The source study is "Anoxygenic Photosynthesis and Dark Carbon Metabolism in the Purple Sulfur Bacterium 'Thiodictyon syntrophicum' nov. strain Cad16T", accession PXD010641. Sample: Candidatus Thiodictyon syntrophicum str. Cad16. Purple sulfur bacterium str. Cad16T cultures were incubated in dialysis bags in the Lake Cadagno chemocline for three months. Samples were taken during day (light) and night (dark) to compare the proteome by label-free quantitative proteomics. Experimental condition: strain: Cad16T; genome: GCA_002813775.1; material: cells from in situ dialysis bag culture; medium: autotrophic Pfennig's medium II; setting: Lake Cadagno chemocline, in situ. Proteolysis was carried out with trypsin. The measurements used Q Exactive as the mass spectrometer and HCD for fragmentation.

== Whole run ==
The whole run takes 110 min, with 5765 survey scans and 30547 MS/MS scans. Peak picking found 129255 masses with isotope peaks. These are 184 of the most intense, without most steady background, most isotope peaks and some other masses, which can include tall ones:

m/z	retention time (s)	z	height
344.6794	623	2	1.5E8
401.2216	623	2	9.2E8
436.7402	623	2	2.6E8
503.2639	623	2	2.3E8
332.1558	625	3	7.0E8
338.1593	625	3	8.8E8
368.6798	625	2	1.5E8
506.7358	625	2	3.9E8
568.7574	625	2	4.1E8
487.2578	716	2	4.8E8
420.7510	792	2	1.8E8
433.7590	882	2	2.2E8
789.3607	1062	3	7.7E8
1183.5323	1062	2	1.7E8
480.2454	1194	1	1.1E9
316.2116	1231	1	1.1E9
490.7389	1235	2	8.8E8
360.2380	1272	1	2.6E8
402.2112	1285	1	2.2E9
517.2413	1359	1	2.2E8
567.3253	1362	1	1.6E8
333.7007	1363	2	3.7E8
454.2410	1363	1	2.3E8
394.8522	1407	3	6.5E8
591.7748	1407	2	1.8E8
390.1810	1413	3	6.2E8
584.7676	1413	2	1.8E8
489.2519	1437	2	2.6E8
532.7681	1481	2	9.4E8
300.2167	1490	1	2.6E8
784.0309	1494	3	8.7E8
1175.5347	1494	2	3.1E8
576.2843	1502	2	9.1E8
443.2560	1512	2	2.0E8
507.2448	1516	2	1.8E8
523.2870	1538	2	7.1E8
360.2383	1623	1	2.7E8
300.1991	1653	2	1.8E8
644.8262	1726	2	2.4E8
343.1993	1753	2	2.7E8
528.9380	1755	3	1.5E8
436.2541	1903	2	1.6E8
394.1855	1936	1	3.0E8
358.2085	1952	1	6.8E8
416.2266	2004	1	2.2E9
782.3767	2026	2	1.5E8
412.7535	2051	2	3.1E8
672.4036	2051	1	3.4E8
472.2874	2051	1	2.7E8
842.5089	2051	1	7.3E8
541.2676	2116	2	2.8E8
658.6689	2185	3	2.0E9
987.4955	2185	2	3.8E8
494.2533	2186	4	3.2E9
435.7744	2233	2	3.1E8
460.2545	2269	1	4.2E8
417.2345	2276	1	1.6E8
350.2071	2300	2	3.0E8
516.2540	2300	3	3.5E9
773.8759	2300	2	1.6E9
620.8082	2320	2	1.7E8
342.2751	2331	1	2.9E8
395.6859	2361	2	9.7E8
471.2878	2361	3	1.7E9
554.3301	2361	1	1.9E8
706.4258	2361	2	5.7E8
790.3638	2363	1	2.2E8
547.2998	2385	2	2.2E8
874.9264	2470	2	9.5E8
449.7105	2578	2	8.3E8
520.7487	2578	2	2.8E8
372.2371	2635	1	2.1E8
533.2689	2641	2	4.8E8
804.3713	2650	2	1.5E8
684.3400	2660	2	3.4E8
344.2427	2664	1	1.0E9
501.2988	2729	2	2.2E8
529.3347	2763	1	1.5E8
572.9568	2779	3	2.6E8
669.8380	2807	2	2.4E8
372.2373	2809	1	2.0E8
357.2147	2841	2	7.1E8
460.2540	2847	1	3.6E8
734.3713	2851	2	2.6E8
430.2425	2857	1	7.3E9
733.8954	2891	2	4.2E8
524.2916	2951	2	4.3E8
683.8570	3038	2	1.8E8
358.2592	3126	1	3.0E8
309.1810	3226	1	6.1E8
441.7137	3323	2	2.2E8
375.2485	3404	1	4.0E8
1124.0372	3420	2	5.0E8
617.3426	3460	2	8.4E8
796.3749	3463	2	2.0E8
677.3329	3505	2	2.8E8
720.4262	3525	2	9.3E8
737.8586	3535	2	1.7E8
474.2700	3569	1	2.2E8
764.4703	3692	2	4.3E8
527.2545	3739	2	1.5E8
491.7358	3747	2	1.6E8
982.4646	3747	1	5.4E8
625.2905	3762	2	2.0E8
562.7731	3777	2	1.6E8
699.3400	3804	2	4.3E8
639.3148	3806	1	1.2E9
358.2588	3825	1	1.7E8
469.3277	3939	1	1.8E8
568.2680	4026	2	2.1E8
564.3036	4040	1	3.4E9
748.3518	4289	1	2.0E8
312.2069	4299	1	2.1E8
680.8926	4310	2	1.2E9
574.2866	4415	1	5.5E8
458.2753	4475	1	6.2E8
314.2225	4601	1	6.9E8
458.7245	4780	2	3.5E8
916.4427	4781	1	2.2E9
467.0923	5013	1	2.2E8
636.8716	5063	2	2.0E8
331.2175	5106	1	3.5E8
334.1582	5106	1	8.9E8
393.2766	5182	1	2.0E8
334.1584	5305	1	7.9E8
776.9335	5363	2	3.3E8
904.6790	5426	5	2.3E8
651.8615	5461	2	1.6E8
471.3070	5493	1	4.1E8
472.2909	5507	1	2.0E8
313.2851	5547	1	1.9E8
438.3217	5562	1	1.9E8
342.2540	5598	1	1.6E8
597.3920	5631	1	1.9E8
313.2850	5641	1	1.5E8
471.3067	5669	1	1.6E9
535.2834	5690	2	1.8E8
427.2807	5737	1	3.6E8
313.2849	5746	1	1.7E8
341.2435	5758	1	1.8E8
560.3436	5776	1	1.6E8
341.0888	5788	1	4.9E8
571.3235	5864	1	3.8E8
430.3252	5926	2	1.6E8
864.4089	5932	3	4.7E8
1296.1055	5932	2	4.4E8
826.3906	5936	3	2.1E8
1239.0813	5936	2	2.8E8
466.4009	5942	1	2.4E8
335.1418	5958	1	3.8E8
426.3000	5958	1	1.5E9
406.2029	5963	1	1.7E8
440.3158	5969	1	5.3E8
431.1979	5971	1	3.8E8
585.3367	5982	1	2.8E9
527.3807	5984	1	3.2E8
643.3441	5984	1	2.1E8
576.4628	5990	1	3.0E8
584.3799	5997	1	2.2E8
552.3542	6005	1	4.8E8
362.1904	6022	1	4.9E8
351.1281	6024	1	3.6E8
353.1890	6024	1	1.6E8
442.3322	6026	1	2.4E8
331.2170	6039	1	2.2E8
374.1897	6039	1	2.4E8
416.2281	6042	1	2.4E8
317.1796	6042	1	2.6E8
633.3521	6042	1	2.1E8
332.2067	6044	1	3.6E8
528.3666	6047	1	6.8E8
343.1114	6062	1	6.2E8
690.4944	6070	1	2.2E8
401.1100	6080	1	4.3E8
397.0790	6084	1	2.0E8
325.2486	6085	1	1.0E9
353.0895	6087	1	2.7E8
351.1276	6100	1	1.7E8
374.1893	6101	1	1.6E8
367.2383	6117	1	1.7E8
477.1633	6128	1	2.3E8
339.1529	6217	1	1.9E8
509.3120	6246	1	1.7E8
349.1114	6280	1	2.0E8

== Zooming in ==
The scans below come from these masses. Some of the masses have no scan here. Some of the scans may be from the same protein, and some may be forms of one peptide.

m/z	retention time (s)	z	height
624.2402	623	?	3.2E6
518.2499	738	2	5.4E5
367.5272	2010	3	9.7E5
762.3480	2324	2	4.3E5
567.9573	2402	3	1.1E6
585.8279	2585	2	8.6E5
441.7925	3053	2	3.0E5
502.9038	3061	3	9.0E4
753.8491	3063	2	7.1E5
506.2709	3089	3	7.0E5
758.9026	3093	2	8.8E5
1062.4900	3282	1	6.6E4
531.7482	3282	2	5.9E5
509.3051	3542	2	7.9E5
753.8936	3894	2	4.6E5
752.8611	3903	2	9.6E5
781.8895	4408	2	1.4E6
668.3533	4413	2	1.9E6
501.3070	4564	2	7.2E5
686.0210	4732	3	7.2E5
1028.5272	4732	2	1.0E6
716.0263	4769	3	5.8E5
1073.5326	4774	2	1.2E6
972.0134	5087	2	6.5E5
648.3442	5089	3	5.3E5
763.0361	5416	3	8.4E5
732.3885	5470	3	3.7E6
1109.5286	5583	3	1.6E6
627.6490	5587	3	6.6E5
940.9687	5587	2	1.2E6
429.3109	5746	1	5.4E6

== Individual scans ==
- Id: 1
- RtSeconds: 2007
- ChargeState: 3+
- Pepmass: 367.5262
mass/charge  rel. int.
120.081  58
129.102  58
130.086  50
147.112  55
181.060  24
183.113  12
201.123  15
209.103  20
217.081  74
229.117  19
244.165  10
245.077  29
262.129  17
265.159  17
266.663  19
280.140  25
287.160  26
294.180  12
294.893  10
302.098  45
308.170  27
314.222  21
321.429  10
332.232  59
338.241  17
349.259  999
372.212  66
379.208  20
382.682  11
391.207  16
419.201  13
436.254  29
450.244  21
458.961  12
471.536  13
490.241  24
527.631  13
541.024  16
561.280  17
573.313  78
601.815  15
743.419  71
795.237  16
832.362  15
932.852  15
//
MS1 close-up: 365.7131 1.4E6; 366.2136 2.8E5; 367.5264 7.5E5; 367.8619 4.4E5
Top candidate: LDEGLHAAFK [0.90]
Marked peaks: y1 +K (147.112); y2 +F (294.180); y3++ +A (183.113); y4 +A (436.254); y5 +H (573.313); y5++ (287.160); y7 +GL (743.419); y7++ (372.212); b2 +LD (229.117); y1-H2O (129.102); y1-NH3 (130.086); a2 (201.123); internal HAA (280.140); internal DEG (302.098); internal GLH (308.170); internal GLHA (379.208); imm(F) (120.081)

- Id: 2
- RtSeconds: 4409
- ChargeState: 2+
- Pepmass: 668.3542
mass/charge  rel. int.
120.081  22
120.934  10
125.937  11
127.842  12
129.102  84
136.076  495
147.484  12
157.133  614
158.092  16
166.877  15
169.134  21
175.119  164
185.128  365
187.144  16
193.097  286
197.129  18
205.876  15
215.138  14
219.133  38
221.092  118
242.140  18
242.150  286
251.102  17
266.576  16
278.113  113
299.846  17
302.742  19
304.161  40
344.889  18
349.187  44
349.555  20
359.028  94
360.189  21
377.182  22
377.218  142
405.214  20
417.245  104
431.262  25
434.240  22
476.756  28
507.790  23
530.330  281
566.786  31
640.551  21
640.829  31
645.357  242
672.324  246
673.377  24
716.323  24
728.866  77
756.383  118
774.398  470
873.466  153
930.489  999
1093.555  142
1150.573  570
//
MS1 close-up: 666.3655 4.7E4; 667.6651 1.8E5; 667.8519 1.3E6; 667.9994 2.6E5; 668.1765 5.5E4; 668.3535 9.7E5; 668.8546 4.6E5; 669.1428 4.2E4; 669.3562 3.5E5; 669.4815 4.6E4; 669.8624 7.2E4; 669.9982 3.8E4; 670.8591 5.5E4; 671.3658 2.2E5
Top candidate: ALGYGVEDILER at M+1 [0.99]
Marked peaks: y1 +R (175.119); y2 +E (304.161); y3 +L (417.245); y4 +I (530.330); y5 +D (645.357); y6 +E (774.398); y7 +V (873.466); y8 +G (930.489); y9 +Y (1093.555); y10 +G (1150.573); b2 +AL (185.128); b3 +G (242.150); b4 +Y (405.214); y1-NH3 (158.092); y6-H2O (756.383); y10-H2O++ (566.786); a2 (157.133); a4 (377.218); internal GY-CO (193.097); internal GY (221.092); internal GYG (278.113); internal GYGV (377.182); imm(Y) (136.076)

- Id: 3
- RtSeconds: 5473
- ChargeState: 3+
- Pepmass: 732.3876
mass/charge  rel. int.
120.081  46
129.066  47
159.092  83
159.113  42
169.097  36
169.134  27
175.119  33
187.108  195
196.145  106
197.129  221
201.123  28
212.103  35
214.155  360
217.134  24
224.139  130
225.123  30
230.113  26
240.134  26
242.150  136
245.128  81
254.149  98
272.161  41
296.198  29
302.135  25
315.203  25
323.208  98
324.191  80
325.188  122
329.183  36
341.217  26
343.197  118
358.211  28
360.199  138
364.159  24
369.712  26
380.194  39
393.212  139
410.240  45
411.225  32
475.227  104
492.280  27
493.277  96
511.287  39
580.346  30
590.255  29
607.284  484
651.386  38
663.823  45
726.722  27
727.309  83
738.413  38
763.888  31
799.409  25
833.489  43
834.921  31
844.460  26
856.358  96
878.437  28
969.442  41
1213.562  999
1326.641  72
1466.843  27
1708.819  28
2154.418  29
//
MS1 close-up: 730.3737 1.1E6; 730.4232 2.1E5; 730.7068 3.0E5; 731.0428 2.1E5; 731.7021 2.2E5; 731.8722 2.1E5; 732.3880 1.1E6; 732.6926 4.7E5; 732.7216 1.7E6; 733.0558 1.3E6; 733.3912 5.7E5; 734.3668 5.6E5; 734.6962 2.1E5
Top candidate: QIVSVAASLIPFLEHDDANR [0.99]
Marked peaks: y1 +R (175.119); y3 +AN (360.199); y4 +D (475.227); y5 +D (590.255); y6 +H (727.309); y6++ (364.159); y7 +E (856.358); y8 +L (969.442); y10 +PF (1213.562); y10++ (607.284); y11 +I (1326.641); y11++ (663.823); y13++ +SL (763.888); y14++ +A (799.409); y15++ +A (834.921); b2 +QI (242.150); b3 +V (341.217); b2-H2O (224.139); b2-NH3 (225.123); b3-H2O (323.208); b3-NH3 (324.191); b4-H2O (410.240); b4-NH3 (411.225); b6-H2O (580.346); b7-H2O (651.386); b8-H2O (738.413); a2 (214.155); p-NH3+++ (726.722); internal VS-CO (159.113); internal VS-H2O (169.097); internal VS (187.108); internal SL (201.123); internal AAS-H2O (212.103); internal PF-CO (217.134); internal AAS (230.113); internal PF (245.128); internal ASL-H2O (254.149); internal ASL (272.161); internal SVAA (329.183); internal AASL (343.197); internal IPF (358.211); internal LEH (380.194); imm(F) (120.081)

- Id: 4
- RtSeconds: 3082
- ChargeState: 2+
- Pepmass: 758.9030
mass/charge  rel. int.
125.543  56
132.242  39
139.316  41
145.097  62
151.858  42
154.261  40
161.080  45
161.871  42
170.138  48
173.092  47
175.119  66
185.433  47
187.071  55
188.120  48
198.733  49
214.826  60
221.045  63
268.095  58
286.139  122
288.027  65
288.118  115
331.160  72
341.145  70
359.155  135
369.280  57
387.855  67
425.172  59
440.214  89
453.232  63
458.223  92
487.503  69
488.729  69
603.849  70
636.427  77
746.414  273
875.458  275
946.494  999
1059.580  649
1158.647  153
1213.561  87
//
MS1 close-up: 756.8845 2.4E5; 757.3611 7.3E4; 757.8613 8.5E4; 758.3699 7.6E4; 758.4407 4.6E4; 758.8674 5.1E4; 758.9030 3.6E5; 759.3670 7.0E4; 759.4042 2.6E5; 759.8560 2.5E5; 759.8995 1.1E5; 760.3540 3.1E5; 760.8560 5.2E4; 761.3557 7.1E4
Top candidate: ATGEVIAEANTALTR [0.99]
Marked peaks: y1 +R (175.119); y7 (746.414); y8 +E (875.458); y9 +A (946.494); y10 +I (1059.580); y11 +V (1158.647); b2 +AT (173.092); b4 +GE (359.155); b5 +V (458.223); b4-H2O (341.145); b5-H2O (440.214); a2 (145.097); a4 (331.160); internal GE (187.071); internal GEV (286.139); internal TGE (288.118)

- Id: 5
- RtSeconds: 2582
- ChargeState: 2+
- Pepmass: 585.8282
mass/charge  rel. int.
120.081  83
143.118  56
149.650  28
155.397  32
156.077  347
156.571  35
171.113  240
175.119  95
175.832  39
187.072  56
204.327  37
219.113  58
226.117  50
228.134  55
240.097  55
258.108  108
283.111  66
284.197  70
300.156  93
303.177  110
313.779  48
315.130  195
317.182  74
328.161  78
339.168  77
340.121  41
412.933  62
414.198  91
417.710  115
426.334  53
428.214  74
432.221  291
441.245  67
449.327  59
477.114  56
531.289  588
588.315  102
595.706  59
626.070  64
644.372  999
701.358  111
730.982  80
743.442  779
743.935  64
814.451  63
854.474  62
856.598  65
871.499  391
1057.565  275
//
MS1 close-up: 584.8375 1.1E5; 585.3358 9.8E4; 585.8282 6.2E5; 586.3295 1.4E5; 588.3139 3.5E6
Top candidate: IGEQVIVEAGR [0.99]
Marked peaks: y1 +R (175.119); y3 +AG (303.177); y4 +E (432.221); y5 +V (531.289); y6 +I (644.372); y7 +V (743.442); y8 +Q (871.499); y10 +GE (1057.565); b2 +IG (171.113); b3 +E (300.156); b4 +Q (428.214); y8-NH3 (854.474); a2 (143.118); internal GE (187.072); internal QV (228.134); internal EQ-H2O (240.097); internal EQ (258.108); internal GEQ (315.130); internal GEQV (414.198)

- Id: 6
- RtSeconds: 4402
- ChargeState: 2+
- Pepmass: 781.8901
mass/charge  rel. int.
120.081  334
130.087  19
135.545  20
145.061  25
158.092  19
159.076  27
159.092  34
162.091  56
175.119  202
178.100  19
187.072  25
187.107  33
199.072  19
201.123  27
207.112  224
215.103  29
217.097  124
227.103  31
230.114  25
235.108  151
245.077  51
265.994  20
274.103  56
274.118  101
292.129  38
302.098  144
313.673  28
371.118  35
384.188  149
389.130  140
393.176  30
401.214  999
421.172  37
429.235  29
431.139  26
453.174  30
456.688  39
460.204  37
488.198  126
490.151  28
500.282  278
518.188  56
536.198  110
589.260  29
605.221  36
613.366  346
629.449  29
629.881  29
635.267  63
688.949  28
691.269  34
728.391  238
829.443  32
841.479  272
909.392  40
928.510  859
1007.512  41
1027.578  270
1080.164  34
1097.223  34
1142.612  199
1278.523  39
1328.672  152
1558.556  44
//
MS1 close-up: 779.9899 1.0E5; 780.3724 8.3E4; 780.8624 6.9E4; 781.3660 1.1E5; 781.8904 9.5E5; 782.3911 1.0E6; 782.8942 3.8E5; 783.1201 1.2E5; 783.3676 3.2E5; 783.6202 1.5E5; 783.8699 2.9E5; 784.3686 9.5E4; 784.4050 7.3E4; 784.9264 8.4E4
Top candidate: FSGEDVSLDLVPER [0.99]
Marked peaks: y1 +R (175.119); y3 +PE (401.214); y4 +V (500.282); y5 +L (613.366); y6 +D (728.391); y7 +L (841.479); y8 +S (928.510); y9 +V (1027.578); y10 +D (1142.612); y12 +GE (1328.672); b2 +FS (235.108); b3 +G (292.129); b4 +E (421.172); b5 +D (536.198); b6 +V (635.267); y1-NH3 (158.092); y3-NH3 (384.188); b2-H2O (217.097); b3-H2O (274.118); b5-H2O (518.188); a2 (207.112); a4 (393.176); internal SG (145.061); internal GE-CO (159.076); internal GE (187.072); internal VS (187.107); internal SL (201.123); internal DV (215.103); internal PE (227.103); internal ED (245.077); internal SGE (274.103); internal GED (302.098); internal SGED (389.130); internal SLDL (429.235); imm(F) (120.081)

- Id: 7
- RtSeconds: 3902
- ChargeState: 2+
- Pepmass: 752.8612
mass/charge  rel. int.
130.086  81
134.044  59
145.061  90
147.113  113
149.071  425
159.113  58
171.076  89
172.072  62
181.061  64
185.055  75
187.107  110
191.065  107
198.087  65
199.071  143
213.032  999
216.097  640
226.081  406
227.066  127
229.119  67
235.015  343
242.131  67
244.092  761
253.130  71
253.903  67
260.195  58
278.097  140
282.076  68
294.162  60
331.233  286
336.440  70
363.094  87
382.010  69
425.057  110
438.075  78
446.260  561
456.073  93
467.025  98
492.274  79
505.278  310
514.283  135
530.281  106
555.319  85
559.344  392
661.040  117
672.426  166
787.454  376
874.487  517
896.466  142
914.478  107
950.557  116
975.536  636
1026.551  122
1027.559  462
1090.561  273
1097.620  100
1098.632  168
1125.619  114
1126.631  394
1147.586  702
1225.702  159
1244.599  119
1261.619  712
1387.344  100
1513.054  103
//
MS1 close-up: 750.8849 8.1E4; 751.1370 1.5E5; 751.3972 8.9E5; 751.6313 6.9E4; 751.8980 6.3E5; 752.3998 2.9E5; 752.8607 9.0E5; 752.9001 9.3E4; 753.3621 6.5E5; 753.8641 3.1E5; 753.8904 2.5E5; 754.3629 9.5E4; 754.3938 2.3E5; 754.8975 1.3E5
Top candidate: NENGDTSDIIDALK [0.99]
Marked peaks: y1 +K (147.113); y2 +L (260.195); y3 +A (331.233); y4 +D (446.260); y5 +I (559.344); y6 +I (672.426); y7 +D (787.454); y8 +S (874.487); y9 +T (975.536); y10 +D (1090.561); y11 +G (1147.586); y12 +N (1261.619); b2 +NE (244.092); y1-NH3 (130.086); y12-NH3 (1244.599); b2-H2O (226.081); b2-NH3 (227.066); a2 (216.097); internal NG (172.072); internal DI (229.119)

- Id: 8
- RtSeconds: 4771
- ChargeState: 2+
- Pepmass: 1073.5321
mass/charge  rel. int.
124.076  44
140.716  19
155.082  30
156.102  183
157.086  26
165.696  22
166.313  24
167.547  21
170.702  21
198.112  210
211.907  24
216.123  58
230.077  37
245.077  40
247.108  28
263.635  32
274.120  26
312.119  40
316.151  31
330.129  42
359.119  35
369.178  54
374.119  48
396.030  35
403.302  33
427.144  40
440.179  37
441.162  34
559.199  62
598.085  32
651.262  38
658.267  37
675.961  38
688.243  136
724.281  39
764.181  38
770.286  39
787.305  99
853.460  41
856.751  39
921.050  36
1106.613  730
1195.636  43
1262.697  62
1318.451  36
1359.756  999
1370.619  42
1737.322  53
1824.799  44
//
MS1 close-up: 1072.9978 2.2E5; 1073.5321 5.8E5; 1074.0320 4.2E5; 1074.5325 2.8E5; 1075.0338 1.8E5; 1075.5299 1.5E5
Top candidate: VNDEEAEPGVPGVDIYTLTK [0.90]
Marked peaks: y7 (853.460); y10 +PGV (1106.613); y12 +GV (1262.697); y13 +P (1359.756); b6 (658.267); b7 +E (787.305); b3-NH3 (312.119); b4-H2O (440.179); b4-NH3 (441.162); b7-NH3 (770.286); internal PG (155.082); internal ND (230.077); internal DE (245.077); internal EEA (330.129); internal NDE (359.119); internal PGVD (369.178); internal DEE (374.119)

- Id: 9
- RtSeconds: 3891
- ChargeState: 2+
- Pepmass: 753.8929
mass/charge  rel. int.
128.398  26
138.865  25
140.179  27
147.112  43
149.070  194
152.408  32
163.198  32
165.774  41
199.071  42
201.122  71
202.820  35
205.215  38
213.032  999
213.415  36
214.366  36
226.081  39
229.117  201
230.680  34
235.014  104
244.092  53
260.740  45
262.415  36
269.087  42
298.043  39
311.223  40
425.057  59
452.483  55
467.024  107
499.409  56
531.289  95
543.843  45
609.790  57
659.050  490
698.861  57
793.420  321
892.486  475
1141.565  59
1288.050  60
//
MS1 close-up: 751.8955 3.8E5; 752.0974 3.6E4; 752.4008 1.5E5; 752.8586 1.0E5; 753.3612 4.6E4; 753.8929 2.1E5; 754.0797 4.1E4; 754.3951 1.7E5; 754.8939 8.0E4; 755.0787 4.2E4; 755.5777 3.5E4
Top candidate: LDESGIVYVGAEVR [0.70]
Marked peaks: y5 (531.289); y7 +YV (793.420); y8 +V (892.486); b2 +LD (229.117); a2 (201.122)

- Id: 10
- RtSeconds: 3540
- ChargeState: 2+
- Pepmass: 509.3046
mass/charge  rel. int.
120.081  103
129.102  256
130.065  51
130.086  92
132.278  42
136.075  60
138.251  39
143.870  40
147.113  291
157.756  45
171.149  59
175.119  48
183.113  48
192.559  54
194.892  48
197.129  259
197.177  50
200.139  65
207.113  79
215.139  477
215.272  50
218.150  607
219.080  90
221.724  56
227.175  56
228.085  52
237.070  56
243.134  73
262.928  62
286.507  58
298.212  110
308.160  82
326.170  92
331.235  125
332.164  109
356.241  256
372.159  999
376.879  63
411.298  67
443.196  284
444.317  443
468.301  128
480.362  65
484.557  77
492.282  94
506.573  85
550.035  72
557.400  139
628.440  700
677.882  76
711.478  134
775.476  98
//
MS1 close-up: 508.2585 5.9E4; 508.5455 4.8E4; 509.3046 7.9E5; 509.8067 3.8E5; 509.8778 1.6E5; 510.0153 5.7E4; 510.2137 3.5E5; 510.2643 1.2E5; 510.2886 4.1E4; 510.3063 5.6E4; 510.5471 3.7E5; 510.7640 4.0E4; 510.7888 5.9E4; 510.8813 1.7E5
Top candidate: ELM(+15.99)ALLIAK [0.99]
Marked peaks: y1 +K (147.113); y2 +A (218.150); y3 +I (331.235); y4 +L (444.317); y5 +L (557.400); y6 +A (628.440); y7 +M(+15.99) (775.476); b2 +EL (243.134); y1-H2O (129.102); y1-NH3 (130.086); y2-H2O (200.139); y7-CH4SO (711.478); b3-CH4SO (326.170); b3-H2O (372.159); b4-H2O (443.196); a2 (215.139); internal M(+15.99)A (219.080); internal LL (227.175); internal ALL (298.212); internal LM(+15.99)A (332.164); internal ALLI (411.298)

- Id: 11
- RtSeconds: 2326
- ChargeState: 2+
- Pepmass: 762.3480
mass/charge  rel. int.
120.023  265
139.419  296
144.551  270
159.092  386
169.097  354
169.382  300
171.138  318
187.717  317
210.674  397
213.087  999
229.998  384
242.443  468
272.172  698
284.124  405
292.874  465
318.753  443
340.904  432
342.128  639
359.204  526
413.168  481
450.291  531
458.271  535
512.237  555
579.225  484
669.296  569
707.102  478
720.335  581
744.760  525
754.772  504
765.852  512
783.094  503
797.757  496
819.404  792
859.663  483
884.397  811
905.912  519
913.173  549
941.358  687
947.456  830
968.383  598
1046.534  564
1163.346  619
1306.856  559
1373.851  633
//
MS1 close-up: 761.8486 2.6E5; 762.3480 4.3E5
Top candidate: APDEVQYM(+15.99)DVSPR at M+1 [0.99]
Marked peaks: y2 +PR (272.172); y3 +S (359.204); y4 +V (458.271); y6 +M(+15.99)D (720.335); b2 +AP (169.097); b3 +D (284.124); b4 +E (413.168); b5 +V (512.237); y7-CH4SO (819.404); y8-CH4SO (947.456); y9-CH4SO (1046.534); internal PDE (342.128)

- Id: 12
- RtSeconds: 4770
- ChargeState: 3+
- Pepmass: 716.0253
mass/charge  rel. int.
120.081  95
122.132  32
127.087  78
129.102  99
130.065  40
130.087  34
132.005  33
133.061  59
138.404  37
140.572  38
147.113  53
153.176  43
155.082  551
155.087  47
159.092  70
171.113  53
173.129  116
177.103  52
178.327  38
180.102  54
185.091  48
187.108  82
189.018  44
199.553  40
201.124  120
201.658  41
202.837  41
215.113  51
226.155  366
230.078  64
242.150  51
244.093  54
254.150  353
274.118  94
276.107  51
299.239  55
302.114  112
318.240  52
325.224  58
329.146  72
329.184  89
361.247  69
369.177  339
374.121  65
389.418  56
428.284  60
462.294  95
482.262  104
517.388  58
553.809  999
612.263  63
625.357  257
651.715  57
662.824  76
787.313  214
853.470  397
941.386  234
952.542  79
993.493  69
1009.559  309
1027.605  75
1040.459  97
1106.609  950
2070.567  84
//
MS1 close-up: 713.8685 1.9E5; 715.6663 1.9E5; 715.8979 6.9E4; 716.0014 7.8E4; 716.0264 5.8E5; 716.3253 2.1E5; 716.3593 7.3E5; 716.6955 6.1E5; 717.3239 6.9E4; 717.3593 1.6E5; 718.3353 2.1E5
Same neutral mass as scan 8, at another charge and at about the same time. Shared peaks include scan 8's b7, y7 and y10.
Top candidate: VNDEEAEPGVPGVDIYTLTK [0.99]
Marked peaks: y1 +K (147.113); y3 +LT (361.247); y4 +T (462.294); y5 +Y (625.357); y7 +DI (853.470); y8 +V (952.542); y9 +G (1009.559); y10 +P (1106.609); y10++ (553.809); b3 +VND (329.146); b7 (787.313); b9 +PG (941.386); b10 +V (1040.459); y1-H2O (129.102); y1-NH3 (130.087); internal PG-CO (127.087); internal PG (155.082); internal ND (230.078); internal PGV (254.150); internal PGVD (369.177); internal DEE (374.121); internal PGVDI (482.262)

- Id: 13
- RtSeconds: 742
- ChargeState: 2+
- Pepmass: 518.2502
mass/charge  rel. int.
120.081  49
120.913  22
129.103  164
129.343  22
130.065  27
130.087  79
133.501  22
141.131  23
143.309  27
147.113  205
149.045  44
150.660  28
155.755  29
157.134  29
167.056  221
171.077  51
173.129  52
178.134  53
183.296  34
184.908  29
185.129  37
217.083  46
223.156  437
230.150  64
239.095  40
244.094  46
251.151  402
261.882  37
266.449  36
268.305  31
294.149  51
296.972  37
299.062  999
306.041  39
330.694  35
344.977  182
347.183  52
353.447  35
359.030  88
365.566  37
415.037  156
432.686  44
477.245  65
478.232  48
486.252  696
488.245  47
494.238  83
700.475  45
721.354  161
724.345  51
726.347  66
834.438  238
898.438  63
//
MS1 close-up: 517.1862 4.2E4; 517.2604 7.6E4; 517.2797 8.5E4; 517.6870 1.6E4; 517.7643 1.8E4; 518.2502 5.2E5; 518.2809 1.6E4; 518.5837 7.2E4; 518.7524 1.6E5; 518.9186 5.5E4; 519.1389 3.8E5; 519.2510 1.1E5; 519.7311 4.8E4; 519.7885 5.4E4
Top candidate: HLNEFTM(+15.99)K [0.99]
Marked peaks: y1 +K (147.113); y2 +M(+15.99) (294.149); y7 (898.438); b2 +HL (251.151); b4 +NE (494.238); y1-H2O (129.103); y1-NH3 (130.087); y2-CH4SO (230.150); y6-CH4SO (721.354); y7-CH4SO (834.438); b3-H2O (347.183); b6-H2O (724.345); a2 (223.156); p-CH4SO++ (486.252); imm(F) (120.081)

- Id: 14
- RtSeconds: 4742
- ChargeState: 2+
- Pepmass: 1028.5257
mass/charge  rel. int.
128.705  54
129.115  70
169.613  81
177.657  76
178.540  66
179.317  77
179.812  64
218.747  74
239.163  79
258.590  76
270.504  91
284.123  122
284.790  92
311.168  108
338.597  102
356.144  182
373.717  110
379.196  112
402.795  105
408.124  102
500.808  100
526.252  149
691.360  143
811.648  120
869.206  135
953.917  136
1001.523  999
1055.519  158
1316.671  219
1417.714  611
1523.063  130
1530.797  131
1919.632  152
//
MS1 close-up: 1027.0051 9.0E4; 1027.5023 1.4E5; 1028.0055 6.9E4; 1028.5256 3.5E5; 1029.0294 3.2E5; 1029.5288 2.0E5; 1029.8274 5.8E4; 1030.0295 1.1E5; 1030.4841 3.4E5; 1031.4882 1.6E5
Top candidate: LGPEEITSDIPNVGESALSK [0.90]
Marked peaks: y7 (691.360); y10 +PNV (1001.523); y13 +SDI (1316.671); y14 +T (1417.714); y15 +I (1530.797); b5 (526.252); b10 (1055.519); b4-H2O (379.196); internal GPE (284.123); internal PNV (311.168); internal PEE (356.144)

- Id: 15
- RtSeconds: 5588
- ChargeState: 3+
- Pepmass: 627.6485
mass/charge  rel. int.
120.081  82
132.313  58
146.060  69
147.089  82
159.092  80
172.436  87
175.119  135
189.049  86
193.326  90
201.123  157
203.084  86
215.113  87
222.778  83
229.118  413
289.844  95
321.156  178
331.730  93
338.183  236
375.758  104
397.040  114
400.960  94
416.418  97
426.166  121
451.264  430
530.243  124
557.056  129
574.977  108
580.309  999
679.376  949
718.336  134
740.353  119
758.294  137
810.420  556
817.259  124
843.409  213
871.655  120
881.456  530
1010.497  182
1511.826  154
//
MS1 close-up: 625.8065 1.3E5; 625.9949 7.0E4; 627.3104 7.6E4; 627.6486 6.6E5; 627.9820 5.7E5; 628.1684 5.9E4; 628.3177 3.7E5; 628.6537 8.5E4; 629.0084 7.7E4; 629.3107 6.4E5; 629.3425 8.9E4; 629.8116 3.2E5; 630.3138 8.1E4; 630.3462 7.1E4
Top candidate: IDPTTTELEAMVEIYR [0.99]
Marked peaks: y1 +R (175.119); y2 +Y (338.183); y3 +I (451.264); y4 +E (580.309); y5 +V (679.376); y6 +M (810.420); y7 +A (881.456); y8 +E (1010.497); b2 +ID (229.118); y2-NH3 (321.156); b7-H2O (740.353); a2 (201.123); internal AM (203.084); internal PTTTE (530.243)

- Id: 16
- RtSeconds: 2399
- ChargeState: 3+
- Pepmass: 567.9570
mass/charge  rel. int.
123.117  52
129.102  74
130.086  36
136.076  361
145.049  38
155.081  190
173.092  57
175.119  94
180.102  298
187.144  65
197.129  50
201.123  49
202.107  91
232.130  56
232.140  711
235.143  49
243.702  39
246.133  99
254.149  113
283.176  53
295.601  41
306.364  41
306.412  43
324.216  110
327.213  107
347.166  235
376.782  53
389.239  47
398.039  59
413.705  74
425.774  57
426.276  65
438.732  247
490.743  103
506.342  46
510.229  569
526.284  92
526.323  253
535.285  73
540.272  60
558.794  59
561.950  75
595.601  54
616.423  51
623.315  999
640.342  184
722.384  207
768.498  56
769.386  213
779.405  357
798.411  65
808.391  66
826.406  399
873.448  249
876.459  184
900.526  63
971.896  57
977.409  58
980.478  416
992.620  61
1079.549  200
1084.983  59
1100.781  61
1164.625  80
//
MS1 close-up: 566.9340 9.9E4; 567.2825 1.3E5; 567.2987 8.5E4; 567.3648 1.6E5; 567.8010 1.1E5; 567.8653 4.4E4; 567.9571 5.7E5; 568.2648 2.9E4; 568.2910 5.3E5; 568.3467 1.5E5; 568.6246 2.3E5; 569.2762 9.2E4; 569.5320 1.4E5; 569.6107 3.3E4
Top candidate: LGRPSEEGPGVLYDGR [0.99]
Marked peaks: y1 +R (175.119); y2 +G (232.140); y3 +D (347.166); y4 +Y (510.229); y5 +L (623.315); y6 +V (722.384); y7 +G (779.405); y8 +P (876.459); y8++ (438.732); b3 +LGR (327.213); b6 +PSE (640.342); b7 +E (769.386); b8 +G (826.406); b8++ (413.705); b10 +PG (980.478); b10++ (490.743); b11 +V (1079.549); b11++ (540.272); b8-H2O (808.391); a8 (798.411); p-H2O+++ (561.950); internal GP (155.081); internal PGV (254.149); imm(Y) (136.076)

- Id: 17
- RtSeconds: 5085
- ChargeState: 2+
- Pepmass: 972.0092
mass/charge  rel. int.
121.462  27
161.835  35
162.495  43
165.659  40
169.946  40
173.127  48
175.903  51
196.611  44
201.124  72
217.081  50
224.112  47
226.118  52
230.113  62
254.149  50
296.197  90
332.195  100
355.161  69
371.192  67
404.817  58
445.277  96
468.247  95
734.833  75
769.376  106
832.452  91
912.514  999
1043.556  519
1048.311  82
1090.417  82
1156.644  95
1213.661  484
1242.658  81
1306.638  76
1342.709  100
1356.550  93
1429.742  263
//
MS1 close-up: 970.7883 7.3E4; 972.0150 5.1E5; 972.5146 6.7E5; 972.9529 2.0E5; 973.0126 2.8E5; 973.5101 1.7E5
Top candidate: LSLAESEGLMPQELINAK [0.99]
Marked peaks: y3 +NAK (332.195); y4 +I (445.277); y8 (912.514); y9 +M (1043.556); y10 +L (1156.644); y11 +G (1213.661); y12 +E (1342.709); y13 +S (1429.742); b2 +LS (201.124); b3-H2O (296.197); b8-H2O (769.376); a2 (173.127); internal ES (217.081); internal PQ (226.118); internal PQE (355.161); internal QEL (371.192); internal PQEL (468.247)

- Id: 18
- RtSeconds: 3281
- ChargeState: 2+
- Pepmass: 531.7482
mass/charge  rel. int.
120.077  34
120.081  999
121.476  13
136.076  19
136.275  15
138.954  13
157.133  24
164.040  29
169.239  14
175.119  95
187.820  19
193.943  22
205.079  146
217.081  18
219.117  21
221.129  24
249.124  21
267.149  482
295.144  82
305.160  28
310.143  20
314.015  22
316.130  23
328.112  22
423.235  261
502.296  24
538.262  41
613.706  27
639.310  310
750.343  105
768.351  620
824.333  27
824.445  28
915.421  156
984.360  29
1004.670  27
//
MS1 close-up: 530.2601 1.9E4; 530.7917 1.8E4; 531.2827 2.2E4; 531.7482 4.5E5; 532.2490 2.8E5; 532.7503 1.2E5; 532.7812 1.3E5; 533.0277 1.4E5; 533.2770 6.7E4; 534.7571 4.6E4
Top candidate: FFETDTFR [0.99]
Marked peaks: y1 +R (175.119); y3 +TF (423.235); y4 +D (538.262); y5 +T (639.310); y6 +E (768.351); y7 +F (915.421); b2 +FF (295.144); y2-NH3 (305.160); y6-H2O (750.343); a2 (267.149); internal TD (217.081); internal TF-CO (221.129); internal TF (249.124); imm(F) (120.081)

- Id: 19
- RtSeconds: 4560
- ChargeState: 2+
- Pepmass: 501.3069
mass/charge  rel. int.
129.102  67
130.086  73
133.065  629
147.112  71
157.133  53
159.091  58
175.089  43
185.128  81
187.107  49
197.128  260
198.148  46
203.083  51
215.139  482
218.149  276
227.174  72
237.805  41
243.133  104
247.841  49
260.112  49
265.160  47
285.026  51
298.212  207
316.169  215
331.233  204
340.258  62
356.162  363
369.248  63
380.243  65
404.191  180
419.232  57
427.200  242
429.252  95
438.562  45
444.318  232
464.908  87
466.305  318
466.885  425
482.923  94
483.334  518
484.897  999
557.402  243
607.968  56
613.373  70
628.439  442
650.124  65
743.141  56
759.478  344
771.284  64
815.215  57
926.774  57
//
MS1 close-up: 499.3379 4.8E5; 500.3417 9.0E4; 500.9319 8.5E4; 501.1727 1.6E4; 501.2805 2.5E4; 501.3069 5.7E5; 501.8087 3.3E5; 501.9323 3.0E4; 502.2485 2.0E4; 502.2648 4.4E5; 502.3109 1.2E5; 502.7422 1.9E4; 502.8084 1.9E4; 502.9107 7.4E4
Compared with scan 10, the neutral mass is about 16.00 Da lighter. The peaks in common include scan 10's b2, y1, y2, y3, y4, y5 and y6. Shifted by that mass: scan 10's y7 to 759.478.
Top candidate: ELMALLIAK [0.99]
Marked peaks: y1 +K (147.112); y2 +A (218.149); y3 +I (331.233); y4 +L (444.318); y5 +L (557.402); y6 +A (628.439); y7 +M (759.478); y7++ (380.243); b2 +EL (243.133); y1-H2O (129.102); y1-NH3 (130.086); b3-H2O (356.162); b4-H2O (427.200); a2 (215.139); internal ALL (298.212); internal LMA (316.169); internal LLI (340.258); internal LMAL (429.252)

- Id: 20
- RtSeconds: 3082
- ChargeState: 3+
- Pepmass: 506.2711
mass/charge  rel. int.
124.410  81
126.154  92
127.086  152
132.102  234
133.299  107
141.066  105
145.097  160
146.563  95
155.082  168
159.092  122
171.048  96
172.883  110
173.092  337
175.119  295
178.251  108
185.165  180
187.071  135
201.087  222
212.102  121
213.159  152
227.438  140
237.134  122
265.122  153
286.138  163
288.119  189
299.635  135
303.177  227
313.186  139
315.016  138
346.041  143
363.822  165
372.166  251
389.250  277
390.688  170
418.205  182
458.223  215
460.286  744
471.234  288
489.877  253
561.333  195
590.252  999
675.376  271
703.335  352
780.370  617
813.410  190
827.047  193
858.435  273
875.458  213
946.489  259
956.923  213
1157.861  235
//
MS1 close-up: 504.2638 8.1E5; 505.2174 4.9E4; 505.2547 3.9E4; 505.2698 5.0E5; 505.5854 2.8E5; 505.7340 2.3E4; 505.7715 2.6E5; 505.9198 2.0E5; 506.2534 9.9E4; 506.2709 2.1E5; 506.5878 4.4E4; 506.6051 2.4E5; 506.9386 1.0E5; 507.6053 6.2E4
The same neutral mass as scan 4, in a different charge state and at about the same time. Shared peaks include scan 4's b2, b5, y1, y8 and y9.
Top candidate: ATGEVIAEANTALTR [0.99]
Marked peaks: y1 +R (175.119); y3 +LT (389.250); y4 +A (460.286); y5 +T (561.333); y6 +N (675.376); y8 +EA (875.458); y9 +A (946.489); b2 +AT (173.092); b5 +GEV (458.223); y8-NH3 (858.435); b2-H2O (155.082); b3-H2O (212.102); a2 (145.097); internal GEV (286.138); internal TGE (288.119)

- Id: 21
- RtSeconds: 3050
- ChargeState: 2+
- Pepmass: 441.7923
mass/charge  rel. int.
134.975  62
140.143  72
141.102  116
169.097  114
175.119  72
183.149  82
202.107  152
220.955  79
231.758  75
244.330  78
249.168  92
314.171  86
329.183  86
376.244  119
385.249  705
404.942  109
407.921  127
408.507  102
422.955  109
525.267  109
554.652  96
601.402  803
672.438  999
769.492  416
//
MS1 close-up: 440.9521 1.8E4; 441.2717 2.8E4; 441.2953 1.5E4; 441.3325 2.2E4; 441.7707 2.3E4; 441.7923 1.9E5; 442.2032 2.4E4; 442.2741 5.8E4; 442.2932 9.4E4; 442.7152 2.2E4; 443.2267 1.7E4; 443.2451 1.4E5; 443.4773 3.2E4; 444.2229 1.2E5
Top candidate: LPATIVLR [0.85]
Marked peaks: y1 +R (175.119); y5 (601.402); y6 +A (672.438); y7 +P (769.492); y7++ (385.249); y7-H2O++ (376.244); a2 (183.149); internal PA-CO (141.102); internal PA (169.097)

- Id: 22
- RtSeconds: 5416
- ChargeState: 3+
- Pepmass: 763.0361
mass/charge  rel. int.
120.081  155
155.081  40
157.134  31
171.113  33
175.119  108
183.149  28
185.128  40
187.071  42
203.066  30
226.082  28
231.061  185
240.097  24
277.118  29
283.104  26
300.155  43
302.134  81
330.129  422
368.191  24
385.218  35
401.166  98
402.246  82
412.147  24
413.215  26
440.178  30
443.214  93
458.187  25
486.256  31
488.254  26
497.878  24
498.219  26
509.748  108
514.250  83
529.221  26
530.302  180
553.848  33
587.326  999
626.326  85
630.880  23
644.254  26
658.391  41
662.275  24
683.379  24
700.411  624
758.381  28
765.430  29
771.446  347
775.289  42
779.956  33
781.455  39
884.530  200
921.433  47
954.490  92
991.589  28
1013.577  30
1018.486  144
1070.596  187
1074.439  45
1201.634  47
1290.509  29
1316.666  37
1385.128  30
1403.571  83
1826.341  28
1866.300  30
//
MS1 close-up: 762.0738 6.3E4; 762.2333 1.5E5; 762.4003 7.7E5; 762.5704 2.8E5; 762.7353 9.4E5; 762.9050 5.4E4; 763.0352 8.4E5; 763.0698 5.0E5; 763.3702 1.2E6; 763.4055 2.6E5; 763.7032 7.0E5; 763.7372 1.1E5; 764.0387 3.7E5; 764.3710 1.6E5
Top candidate: DDVLADGPSTDMGELALGQNLR [0.99]
Marked peaks: y1 +R (175.119); y3 +NL (402.246); y4 +Q (530.302); y5 +G (587.326); y6 +L (700.411); y7 +A (771.446); y8 +L (884.530); y9 +E (1013.577); y10 +G (1070.596); y11 +M (1201.634); y12 +D (1316.666); b2 +DD (231.061); b3 +V (330.129); b4 +L (443.214); b5 +A (514.250); b14 (1403.571); y3-NH3 (385.218); y6-NH3 (683.379); a2 (203.066); a3 (302.134); a5 (486.256); internal GP (155.081); internal LA-CO (157.134); internal LA (185.128); internal AD (187.071); internal LAD (300.155); internal PSTD (401.166); internal LGQN (413.215)
Looks chimeric with: VALLNGGGVPIFEPGLDDM(+15.99)VQK/3 at m/z 762.40, with b2 (171.113); b9 (781.455); y8 (921.433); b11 (991.589); y9 (1018.486)

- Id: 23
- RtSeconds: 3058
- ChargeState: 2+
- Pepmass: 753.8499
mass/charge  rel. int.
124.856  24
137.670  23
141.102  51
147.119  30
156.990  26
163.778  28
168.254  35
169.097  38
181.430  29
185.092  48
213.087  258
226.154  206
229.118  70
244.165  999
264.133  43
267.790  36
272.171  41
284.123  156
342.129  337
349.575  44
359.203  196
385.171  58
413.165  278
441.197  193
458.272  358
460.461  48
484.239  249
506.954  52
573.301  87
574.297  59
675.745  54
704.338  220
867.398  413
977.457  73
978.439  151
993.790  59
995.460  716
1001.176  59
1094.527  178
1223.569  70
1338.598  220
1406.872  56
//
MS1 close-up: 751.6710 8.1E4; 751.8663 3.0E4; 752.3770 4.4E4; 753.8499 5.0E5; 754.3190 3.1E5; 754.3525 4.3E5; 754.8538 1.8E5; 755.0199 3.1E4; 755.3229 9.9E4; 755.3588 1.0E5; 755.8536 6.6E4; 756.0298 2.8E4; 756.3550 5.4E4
Top candidate: APDEVQYMDVSPR [0.99]
Marked peaks: y2 +PR (272.171); y3 +S (359.203); y4 +V (458.272); y5 +D (573.301); y6 +M (704.338); y7 +Y (867.398); y8 +Q (995.460); y9 +V (1094.527); y10 +E (1223.569); y11 +D (1338.598); b2 +AP (169.097); b3 +D (284.123); b4 +E (413.165); y8-H2O (977.457); y8-NH3 (978.439); a2 (141.102); a4 (385.171); internal SP (185.092); internal PD (213.087); internal EV (229.118); internal PDE (342.129); internal PDEV (441.197)

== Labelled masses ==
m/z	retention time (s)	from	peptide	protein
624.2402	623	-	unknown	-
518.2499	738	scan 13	HLNEFTM(+15.99)K	rpoB
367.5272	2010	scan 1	LDEGLHAAFK	rpoB
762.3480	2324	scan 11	APDEVQYM(+15.99)DVSPR at M+1	rpoB
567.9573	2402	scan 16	LGRPSEEGPGVLYDGR	rpoB
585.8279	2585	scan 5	IGEQVIVEAGR	rpoB
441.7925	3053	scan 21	LPATIVLR	rpoB
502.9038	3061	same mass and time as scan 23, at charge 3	APDEVQYMDVSPR	rpoB
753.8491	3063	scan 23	APDEVQYMDVSPR	rpoB
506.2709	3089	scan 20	ATGEVIAEANTALTR	rpoB
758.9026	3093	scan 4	ATGEVIAEANTALTR	rpoB
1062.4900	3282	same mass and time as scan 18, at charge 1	FFETDTFR	rpoB
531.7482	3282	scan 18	FFETDTFR	rpoB
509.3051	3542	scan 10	ELM(+15.99)ALLIAK	rpoB
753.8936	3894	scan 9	LDESGIVYVGAEVR (uncertain)	rpoB, if the peptide is right
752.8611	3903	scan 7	NENGDTSDIIDALK	rpoB
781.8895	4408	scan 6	FSGEDVSLDLVPER	rpoB
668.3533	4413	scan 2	ALGYGVEDILER at M+1	rpoB
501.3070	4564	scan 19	ELMALLIAK	rpoB
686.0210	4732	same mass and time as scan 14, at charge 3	LGPEEITSDIPNVGESALSK	rpoB
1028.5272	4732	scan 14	LGPEEITSDIPNVGESALSK	rpoB
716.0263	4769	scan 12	VNDEEAEPGVPGVDIYTLTK	rpoB
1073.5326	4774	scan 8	VNDEEAEPGVPGVDIYTLTK	rpoB
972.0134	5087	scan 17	LSLAESEGLMPQELINAK	rpoB
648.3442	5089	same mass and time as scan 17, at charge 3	LSLAESEGLMPQELINAK	rpoB
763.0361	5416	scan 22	DDVLADGPSTDMGELALGQNLR	rpoB
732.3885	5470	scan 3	QIVSVAASLIPFLEHDDANR	rpoB
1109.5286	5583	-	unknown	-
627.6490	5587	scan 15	IDPTTTELEAMVEIYR	rpoB
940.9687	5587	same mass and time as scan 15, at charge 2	IDPTTTELEAMVEIYR	rpoB
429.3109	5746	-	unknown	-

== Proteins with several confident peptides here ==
- Scans 1, 2, 3, 4, 5, 6, 7, 8, 10, 11, 12, 13, 14, 15, 16, 17, 18, 19, 20, 21, 22 and 23: 18 peptides of DNA-directed RNA polymerase subunit beta (rpoB, A0A2K8U4H5, Candidatus Thiodictyon). These scans cover residues 49-58, 210-251, 263-273, 311-334, 359-374, 415-430, 445-458, 507-524, 666-706, 764-783, 808-829 and 873-892 of its 1390 residues. Scan 9 may belong here too.